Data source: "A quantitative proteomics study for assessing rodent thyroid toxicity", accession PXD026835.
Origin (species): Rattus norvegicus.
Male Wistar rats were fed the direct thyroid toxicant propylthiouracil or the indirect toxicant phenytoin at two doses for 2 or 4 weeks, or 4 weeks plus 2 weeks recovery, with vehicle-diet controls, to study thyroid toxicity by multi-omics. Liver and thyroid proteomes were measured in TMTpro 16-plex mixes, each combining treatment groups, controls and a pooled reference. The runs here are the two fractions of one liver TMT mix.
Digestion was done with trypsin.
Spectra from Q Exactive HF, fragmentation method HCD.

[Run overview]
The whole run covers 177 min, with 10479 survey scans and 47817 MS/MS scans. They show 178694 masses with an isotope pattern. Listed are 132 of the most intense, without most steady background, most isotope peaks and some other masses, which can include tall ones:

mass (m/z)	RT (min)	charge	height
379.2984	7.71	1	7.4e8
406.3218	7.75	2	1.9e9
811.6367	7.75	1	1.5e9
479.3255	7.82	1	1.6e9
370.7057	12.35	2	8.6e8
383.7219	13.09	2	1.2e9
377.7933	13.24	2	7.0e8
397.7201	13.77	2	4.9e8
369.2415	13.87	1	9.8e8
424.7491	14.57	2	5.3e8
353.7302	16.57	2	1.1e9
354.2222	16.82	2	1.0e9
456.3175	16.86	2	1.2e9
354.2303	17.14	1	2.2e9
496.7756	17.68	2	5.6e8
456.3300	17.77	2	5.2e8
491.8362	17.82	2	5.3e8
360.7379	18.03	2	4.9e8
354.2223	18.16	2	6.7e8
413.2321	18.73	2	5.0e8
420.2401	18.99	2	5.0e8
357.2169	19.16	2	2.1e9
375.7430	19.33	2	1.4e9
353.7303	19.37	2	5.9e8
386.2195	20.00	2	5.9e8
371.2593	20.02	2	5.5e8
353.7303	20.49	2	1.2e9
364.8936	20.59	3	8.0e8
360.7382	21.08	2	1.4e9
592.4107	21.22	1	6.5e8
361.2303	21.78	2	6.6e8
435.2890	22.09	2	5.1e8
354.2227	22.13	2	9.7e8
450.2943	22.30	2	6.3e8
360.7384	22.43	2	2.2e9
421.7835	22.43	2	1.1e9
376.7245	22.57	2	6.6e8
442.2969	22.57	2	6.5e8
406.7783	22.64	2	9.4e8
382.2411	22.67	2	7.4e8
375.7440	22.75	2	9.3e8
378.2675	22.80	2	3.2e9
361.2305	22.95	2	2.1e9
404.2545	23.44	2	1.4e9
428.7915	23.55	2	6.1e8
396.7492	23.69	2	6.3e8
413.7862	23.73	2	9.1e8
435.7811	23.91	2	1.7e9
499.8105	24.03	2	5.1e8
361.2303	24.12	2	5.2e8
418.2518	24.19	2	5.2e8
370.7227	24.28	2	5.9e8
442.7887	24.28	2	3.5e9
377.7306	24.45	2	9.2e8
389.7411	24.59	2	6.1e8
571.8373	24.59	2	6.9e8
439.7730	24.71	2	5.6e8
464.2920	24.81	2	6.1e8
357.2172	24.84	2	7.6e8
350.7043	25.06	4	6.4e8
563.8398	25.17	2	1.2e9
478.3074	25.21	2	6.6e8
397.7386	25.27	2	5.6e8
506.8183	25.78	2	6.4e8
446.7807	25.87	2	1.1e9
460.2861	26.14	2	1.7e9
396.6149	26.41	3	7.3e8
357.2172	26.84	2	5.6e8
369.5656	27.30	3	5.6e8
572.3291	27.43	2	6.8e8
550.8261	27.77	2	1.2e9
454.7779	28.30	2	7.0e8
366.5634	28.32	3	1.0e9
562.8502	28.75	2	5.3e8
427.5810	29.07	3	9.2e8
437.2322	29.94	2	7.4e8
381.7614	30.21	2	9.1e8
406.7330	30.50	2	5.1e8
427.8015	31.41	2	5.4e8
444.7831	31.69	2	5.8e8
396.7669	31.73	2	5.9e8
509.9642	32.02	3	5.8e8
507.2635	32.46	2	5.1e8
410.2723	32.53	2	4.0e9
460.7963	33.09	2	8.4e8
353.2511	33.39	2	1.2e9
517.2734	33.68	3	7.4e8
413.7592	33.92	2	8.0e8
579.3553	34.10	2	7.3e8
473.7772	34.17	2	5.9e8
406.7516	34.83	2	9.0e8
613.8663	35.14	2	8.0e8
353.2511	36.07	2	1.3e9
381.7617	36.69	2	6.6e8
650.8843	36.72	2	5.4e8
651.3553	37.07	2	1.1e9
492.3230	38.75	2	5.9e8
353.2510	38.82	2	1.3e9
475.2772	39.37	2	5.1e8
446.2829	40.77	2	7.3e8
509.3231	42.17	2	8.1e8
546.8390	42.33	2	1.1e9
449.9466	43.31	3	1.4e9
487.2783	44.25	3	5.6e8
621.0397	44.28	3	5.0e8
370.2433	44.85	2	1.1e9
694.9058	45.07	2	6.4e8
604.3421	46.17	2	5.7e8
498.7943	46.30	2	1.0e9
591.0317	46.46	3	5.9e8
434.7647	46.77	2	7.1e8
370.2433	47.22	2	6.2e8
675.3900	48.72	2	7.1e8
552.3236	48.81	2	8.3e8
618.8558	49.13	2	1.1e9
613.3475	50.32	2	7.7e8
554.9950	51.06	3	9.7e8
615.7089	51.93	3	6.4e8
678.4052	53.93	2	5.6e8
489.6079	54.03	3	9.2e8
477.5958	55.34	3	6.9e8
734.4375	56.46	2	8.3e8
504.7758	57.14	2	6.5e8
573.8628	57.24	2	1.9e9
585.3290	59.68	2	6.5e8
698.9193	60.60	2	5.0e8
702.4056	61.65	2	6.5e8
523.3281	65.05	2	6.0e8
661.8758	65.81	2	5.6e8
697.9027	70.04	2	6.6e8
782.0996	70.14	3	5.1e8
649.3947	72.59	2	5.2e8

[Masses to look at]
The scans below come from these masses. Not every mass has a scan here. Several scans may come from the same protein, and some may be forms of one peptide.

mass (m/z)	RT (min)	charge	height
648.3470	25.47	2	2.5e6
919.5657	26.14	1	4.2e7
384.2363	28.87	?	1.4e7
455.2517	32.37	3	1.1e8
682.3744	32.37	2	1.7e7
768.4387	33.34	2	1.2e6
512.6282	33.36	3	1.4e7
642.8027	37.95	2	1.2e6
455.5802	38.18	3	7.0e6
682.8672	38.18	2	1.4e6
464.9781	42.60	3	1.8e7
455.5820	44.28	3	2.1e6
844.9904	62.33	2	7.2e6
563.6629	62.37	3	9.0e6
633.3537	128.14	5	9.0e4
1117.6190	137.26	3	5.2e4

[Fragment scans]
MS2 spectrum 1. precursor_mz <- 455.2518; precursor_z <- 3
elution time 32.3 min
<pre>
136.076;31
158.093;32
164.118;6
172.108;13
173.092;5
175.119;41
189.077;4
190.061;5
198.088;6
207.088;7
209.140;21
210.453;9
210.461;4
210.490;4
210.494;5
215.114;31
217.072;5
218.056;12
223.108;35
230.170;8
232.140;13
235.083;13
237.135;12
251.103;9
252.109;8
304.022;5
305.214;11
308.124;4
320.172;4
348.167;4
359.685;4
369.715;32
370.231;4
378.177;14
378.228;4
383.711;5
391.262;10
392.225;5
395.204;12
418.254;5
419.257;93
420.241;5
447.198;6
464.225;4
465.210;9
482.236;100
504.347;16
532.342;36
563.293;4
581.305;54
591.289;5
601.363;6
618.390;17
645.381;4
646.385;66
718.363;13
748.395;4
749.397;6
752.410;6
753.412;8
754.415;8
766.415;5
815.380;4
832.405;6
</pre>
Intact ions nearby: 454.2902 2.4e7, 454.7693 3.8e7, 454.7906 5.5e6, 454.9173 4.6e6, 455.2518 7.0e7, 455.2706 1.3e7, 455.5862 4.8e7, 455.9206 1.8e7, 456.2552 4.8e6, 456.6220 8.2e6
Labelled peaks: y1 +R 175.119, y2 +G 232.140, y3 +Y 395.204, y4 +S 482.236, y5 +V 581.305, y6 +H 718.363, y6++ 359.685, y7 +N 832.405, b1 +[TMTpro]-N 419.257, b2 +L 532.342, b3 +N 646.385, b4++ +H 392.225, y1-NH3 158.093, y2-NH3 215.114, y3-NH3 378.177, y4-H2O 464.225, y4-NH3 465.210, y5-H2O 563.293, y7-NH3 815.380, b4-NH3 766.415, b4-NH3++ 383.711, a1 391.262, a2 504.347, a3 618.390, int HV-CO 209.140, int SY-CO 223.108, int HV 237.135, int SY 251.103, int NH 252.109, int SYG 308.124, immonium Y 136.076, whole tag 305.214
ID: [TMTpro]-NLNHVSYGR
Posterior probability: 99%
Other contenders: none

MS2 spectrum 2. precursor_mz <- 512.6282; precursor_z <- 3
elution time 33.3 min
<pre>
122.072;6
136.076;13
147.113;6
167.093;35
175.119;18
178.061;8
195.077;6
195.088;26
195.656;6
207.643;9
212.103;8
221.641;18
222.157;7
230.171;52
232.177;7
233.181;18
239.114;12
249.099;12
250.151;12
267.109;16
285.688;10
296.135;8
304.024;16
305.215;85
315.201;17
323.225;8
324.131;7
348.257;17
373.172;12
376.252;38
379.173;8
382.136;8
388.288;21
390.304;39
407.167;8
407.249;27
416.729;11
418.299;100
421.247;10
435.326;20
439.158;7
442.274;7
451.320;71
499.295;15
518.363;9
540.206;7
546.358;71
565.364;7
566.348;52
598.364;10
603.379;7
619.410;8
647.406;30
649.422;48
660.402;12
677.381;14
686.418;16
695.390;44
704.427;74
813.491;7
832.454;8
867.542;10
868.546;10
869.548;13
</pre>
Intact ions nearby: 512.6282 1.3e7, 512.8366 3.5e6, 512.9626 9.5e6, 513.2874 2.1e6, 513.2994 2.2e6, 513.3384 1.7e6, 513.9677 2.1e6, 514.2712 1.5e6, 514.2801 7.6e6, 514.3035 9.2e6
Labelled peaks: y1 +K[TMTpro] 451.320, y2 +D 566.348, y3 +E 695.390, y4 +H 832.454, y4++ 416.729, b1 +[TMTpro]-L 418.299, b2 +Q 546.358, b3 +T 647.406, b4 +G 704.427, b5++ +H 421.247, y3-H2O 677.381, b4-H2O 686.418, a1 390.304, a2 518.363, a3 619.410, int GH-CO 167.093, int GH 195.088, int HE-CO 239.114, int HE-H2O 249.099, int HE 267.109, int TGH 296.135, int GHE 324.131, int HED 382.136, int GHED 439.158, whole tag 305.215
ID: [TMTpro]-LQTGHEDK[TMTpro]
Posterior probability: 99%
Other contenders: none

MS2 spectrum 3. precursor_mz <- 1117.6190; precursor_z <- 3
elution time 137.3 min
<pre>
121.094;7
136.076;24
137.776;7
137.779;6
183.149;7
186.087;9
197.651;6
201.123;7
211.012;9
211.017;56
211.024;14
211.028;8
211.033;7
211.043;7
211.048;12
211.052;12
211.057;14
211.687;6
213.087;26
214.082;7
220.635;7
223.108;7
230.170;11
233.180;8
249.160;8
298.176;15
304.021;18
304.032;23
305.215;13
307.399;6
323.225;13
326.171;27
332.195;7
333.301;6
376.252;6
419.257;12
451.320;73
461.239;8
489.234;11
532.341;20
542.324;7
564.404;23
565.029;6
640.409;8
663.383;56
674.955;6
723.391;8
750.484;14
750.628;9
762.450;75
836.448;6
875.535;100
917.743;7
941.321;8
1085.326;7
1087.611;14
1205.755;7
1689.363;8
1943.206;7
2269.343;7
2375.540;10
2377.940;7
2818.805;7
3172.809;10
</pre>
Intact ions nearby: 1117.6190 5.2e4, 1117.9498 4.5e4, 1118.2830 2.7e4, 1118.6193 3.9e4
Labelled peaks: y1 +K[TMTpro] 451.320, y2 +L 564.404, y3 +W 750.484, b1 +[TMTpro]-N 419.257, b2 +I 532.341, b3 +M 663.383, b4 +V 762.450, b5 +I 875.535, b7 +PD 1087.611, int NA 186.087, int VT 201.123, int PD 213.087, int IPD 326.171, int PDLY 489.234, immonium Y 136.076, whole tag 305.215
ID: [TMTpro]-NIMVIPDLYLNAGGVTVSYFEWLK[TMTpro]
Posterior probability: 90%
Other contenders: none

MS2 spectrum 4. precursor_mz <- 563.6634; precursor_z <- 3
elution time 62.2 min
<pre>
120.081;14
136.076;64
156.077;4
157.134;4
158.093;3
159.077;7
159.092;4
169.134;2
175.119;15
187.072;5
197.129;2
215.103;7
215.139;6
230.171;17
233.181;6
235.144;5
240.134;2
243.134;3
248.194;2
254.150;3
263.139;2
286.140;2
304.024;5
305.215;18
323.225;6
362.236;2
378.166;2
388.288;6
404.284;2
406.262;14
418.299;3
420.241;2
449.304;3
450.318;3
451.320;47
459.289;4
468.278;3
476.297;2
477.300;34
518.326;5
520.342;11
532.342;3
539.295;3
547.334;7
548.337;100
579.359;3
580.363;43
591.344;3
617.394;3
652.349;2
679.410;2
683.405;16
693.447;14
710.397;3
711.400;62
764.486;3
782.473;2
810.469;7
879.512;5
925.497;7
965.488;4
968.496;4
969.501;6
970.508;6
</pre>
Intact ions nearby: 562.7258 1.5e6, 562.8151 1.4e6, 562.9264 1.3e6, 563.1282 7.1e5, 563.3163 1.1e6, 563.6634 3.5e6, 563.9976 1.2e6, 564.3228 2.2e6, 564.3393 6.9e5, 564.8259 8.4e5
Labelled peaks: y1 +K[TMTpro] 451.320, y2 +E 580.363, y3 +I 693.447, y4 +A 764.486, y5 +N[Deamidated] 879.512, b1 +[TMTpro]-T 406.262, b2 +A 477.300, b3 +A 548.337, b4 +Y 711.400, b5 +V 810.469, b6 +N[Deamidated] 925.497, b2-H2O 459.289, a2 449.304, a3 520.342, a4 683.405, a5 782.473, int N[Deamidated]A-CO 159.077, int N[Deamidated]A 187.072, int VN[Deamidated] 215.103, int IE-CO 215.139, int YV-CO 235.144, int IE 243.134, int YV 263.139, int VN[Deamidated]A 286.140, int YVN[Deamidated] 378.166, immonium Y 136.076, whole tag 305.215
ID: [TMTpro]-TAAYVN[Deamidated]AIEK[TMTpro]
Posterior probability: 99%
Other contenders: none

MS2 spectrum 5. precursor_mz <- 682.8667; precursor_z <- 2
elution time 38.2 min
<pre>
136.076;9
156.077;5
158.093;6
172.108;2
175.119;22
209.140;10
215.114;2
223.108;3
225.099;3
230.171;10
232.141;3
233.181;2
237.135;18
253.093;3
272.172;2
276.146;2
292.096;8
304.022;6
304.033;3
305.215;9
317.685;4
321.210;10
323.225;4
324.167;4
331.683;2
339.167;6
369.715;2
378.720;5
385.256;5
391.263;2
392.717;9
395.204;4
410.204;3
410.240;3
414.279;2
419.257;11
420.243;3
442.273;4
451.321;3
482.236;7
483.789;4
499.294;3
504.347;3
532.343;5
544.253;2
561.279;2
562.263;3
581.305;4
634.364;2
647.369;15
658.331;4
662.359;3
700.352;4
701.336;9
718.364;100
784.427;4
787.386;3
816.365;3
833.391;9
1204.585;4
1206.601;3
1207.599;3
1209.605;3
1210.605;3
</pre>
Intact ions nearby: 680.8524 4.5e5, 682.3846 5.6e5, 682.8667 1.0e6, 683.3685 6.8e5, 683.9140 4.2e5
Compared with scan 1, this peptide measures about 0.99 Da heavier. Recurring here: scan 1's b1, b2, y1, y2, y3, y4, y5 and y6. Shifted by that mass, divided by the ion's charge: that scan's b3 to 647.369, b4++ to 392.717, y7 to 833.391.
Labelled peaks: y1 +R 175.119, y2 +G 232.141, y3 +Y 395.204, y4 +S 482.236, y5 +V 581.305, y6 +H 718.364, y7 +N[Deamidated] 833.391, b1 +[TMTpro]-N 419.257, b2 +L 532.343, b3 +N[Deamidated] 647.369, b4 +H 784.427, b4++ 392.717, y1-NH3 158.093, y2-NH3 215.114, y6-H2O 700.352, y6-NH3 701.336, y7-NH3 816.365, a1 391.263, a2 504.347, int HV-CO 209.140, int N[Deamidated]H-CO 225.099, int HV 237.135, int N[Deamidated]H 253.093, int HVS 324.167, immonium Y 136.076, whole tag 305.215
ID: [TMTpro]-NLN[Deamidated]HVSYGR
Posterior probability: 99%
Other contenders: none

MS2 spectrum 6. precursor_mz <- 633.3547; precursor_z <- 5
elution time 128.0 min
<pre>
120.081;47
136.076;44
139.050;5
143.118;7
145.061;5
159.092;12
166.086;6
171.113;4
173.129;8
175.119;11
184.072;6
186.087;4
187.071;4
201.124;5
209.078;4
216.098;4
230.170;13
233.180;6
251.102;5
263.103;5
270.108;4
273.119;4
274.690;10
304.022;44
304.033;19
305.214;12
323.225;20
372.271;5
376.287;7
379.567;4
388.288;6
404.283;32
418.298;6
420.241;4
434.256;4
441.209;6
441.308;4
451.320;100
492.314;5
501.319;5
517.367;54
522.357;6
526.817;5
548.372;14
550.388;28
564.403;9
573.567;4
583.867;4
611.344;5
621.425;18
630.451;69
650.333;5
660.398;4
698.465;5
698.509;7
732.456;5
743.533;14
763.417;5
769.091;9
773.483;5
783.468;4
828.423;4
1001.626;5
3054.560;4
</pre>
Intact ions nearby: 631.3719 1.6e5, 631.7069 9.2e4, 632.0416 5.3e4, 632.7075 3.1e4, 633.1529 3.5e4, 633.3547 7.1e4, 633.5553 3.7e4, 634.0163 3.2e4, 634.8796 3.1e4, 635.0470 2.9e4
Labelled peaks: no assignments
ID: no reliable match

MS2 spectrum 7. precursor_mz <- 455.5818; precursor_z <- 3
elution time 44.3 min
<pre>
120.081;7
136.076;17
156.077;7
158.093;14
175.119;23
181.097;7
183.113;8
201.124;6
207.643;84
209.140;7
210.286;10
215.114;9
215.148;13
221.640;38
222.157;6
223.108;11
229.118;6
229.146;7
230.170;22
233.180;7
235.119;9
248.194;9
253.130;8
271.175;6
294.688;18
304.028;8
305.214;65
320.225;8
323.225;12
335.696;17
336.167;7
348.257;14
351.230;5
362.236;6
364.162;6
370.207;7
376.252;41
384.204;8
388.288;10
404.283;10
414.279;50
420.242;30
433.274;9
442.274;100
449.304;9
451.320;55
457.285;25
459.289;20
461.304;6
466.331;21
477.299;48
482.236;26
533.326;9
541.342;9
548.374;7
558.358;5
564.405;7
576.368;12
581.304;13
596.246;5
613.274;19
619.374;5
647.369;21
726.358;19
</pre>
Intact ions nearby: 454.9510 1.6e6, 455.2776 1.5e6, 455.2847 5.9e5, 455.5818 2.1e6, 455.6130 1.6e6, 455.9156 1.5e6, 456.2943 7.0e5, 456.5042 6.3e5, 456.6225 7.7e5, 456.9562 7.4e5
Same neutral mass as scan 5, in a different charge state, but 6 min later. A modification may sit on another residue here, which would move the fragments between the two sites. The peaks in common include scan 5's b3, y1, y4 and y5.
Labelled peaks: y1 +R 175.119, y4 +SYG 482.236, y5 +V 581.304, b1 +[TMTpro]-N[Deamidated] 420.242, b2 +L 533.326, b3 +N 647.369, y1-NH3 158.093, y2-NH3 215.114, b4-NH3++ 384.204, a3 619.374, immonium Y 136.076, whole tag 305.214
ID: [TMTpro]-N[Deamidated]LNHVSYGR
Posterior probability: 98%
Other contenders: none

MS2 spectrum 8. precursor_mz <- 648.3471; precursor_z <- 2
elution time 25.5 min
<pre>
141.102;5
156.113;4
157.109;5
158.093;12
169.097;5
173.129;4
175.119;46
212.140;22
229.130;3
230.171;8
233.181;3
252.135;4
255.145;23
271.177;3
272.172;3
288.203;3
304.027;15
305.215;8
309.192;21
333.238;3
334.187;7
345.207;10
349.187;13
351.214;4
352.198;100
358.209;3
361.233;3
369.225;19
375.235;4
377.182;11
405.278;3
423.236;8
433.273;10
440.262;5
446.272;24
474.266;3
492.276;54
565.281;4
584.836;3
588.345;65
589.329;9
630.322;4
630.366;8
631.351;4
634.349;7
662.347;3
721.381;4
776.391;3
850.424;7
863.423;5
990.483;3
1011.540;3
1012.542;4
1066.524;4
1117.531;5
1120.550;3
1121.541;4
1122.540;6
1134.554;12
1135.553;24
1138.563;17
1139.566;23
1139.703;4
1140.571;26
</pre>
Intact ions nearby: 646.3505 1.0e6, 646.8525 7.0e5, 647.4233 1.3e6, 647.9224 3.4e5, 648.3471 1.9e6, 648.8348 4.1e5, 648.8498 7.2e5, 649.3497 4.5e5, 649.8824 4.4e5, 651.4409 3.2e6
Labelled peaks: y1 +R 175.119, y2 +L 288.203, y3 +S 375.235, y4 +A 446.272, y6 +SE 662.347, y7 +N 776.391, y8 +S 863.423, b1 +[TMTpro]-Q 433.273, b3 +SN 634.349, b4 +S 721.381, b5 +E 850.424, y1-H2O 157.109, y1-NH3 158.093, y2-NH3 271.177, y3-NH3 358.209, b7-H2O 990.483, a1 405.278, whole tag 305.215
ID: [TMTpro]-QSNSEASLR
Posterior probability: 99%
Other contenders: none

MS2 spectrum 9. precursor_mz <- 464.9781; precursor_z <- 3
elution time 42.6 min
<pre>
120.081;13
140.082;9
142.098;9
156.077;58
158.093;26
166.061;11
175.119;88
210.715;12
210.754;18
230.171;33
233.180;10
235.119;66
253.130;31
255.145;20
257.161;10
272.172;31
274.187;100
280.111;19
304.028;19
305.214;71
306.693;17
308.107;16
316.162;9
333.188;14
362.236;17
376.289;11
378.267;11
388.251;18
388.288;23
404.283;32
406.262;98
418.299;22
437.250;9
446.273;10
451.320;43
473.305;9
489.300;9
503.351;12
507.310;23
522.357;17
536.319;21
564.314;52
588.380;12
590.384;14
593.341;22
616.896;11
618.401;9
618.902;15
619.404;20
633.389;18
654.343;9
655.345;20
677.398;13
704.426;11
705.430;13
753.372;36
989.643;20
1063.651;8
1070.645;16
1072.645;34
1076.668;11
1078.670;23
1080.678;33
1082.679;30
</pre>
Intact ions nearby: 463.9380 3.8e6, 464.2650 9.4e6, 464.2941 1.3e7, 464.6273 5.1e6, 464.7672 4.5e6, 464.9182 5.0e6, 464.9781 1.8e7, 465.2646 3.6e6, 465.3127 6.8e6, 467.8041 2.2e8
Labelled peaks: y1 +R 175.119, y2 +P 272.172, y6 989.643, b1 +[TMTpro]-V 404.283, b2 +V 503.351, b3 +S 590.384, y1-NH3 158.093, y2-NH3 255.145, a1 376.289, whole tag 305.214
ID: [TMTpro]-VVSVK[TMTpro]PR
Posterior probability: 80%
Other contenders: [TMTpro]-VTK[TMTpro]LAPR - 10%
Another sequence also explains some of the peaks.

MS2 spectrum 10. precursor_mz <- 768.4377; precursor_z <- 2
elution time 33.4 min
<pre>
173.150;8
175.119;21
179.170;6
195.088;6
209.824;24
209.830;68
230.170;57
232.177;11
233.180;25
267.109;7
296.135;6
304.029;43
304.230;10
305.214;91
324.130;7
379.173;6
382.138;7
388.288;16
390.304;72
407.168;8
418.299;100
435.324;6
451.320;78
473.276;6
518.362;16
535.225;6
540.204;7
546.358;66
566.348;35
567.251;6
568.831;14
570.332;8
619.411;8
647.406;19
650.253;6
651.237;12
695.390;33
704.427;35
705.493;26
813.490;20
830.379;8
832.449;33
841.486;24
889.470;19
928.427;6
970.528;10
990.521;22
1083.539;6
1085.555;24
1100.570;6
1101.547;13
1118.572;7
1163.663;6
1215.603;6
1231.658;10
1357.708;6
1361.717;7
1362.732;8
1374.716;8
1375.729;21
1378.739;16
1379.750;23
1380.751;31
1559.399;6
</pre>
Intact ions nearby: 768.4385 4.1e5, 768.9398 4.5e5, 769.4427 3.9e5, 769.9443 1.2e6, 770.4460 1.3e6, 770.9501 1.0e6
The same neutral mass as scan 2, in a different charge state and at about the same time. Shared peaks include scan 2's b1, b2, b3, b4, y1, y2, y3 and y4.
Labelled peaks: y1 +K[TMTpro] 451.320, y2 +D 566.348, y3 +E 695.390, y4 +H 832.449, y5 +G 889.470, y6 +T 990.521, y7 +Q 1118.572, b1 +[TMTpro]-L 418.299, b2 +Q 546.358, b3 +T 647.406, b4 +G 704.427, b5 +H 841.486, b6 +E 970.528, b7 +D 1085.555, y7-H2O 1100.570, y7-NH3 1101.547, a1 390.304, a2 518.362, a3 619.411, a5 813.490, int GH 195.088, int HE 267.109, int TGH 296.135, int GHE 324.130, int HED 382.138, whole tag 305.214
ID: [TMTpro]-LQTGHEDK[TMTpro]
Posterior probability: 99%
Other contenders: none

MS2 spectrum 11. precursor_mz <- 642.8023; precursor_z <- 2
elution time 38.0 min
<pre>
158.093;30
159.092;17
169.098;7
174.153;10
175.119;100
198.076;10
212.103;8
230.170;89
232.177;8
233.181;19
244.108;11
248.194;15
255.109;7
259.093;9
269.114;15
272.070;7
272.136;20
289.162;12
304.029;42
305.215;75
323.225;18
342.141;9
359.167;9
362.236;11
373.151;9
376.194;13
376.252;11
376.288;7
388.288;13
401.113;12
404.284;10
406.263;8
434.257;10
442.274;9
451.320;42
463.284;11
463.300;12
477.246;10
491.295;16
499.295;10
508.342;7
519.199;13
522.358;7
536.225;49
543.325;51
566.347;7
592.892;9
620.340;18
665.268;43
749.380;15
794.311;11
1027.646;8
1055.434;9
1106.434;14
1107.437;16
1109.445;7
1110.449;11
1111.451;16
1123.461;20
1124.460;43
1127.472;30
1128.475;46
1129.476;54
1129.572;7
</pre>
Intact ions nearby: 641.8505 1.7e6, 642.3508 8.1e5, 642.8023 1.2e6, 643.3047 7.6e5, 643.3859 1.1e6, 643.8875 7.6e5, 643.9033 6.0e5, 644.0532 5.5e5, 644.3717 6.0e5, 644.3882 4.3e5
Labelled peaks: y1 +R 175.119, y2 +N 289.162, y3 +S 376.194, y4 +C[Carbamidomethyl] 536.225, y5 +E 665.268, y6 +E 794.311, b1 +[TMTpro]-W 491.295, b2 +E 620.340, b3 +E 749.380, y1-NH3 158.093, y2-NH3 272.136, y3-NH3 359.167, y4-NH3 519.199, a1 463.300, immonium W 159.092, whole tag 305.215
ID: [TMTpro]-WEEC[Carbamidomethyl]SNR
Posterior probability: 99%
Other contenders: none

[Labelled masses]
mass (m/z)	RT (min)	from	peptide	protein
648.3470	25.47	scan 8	[TMTpro]-QSNSEASLR	Pdcd6ip
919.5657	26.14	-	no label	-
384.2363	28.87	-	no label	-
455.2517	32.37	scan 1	[TMTpro]-NLNHVSYGR	Glud1
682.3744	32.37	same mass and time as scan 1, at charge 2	[TMTpro]-NLNHVSYGR	Glud1
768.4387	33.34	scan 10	[TMTpro]-LQTGHEDK[TMTpro]	Stbd1
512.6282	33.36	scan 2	[TMTpro]-LQTGHEDK[TMTpro]	Stbd1
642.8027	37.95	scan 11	[TMTpro]-WEEC[Carbamidomethyl]SNR	Stbd1
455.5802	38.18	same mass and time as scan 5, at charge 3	[TMTpro]-NLN[Deamidated]HVSYGR	Glud1
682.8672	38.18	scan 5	[TMTpro]-NLN[Deamidated]HVSYGR	Glud1
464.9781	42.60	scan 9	[TMTpro]-VVSVK[TMTpro]PR (uncertain)	Stbd1, if the peptide is right
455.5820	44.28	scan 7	[TMTpro]-N[Deamidated]LNHVSYGR	Glud1
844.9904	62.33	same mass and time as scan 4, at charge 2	[TMTpro]-TAAYVN[Deamidated]AIEK[TMTpro]	Glud1
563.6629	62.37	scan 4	[TMTpro]-TAAYVN[Deamidated]AIEK[TMTpro]	Glud1
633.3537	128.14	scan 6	no label	-
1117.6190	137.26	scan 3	[TMTpro]-NIMVIPDLYLNAGGVTVSYFEWLK[TMTpro]	Glud1

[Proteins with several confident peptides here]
- Scans 1, 3, 4, 5 and 7: 3 peptides of Glutamate dehydrogenase 1, mitochondrial (Glud1, P10860). These scans cover residues 421-453 and 536-545 of its 558 residues.
- Scans 2, 10 and 11: 2 peptides of Starch-binding domain-containing protein 1 (Stbd1, Q5FVN1). These scans cover residues 309-315 and 317-324 of its 333 residues. Scan 9 may belong here too.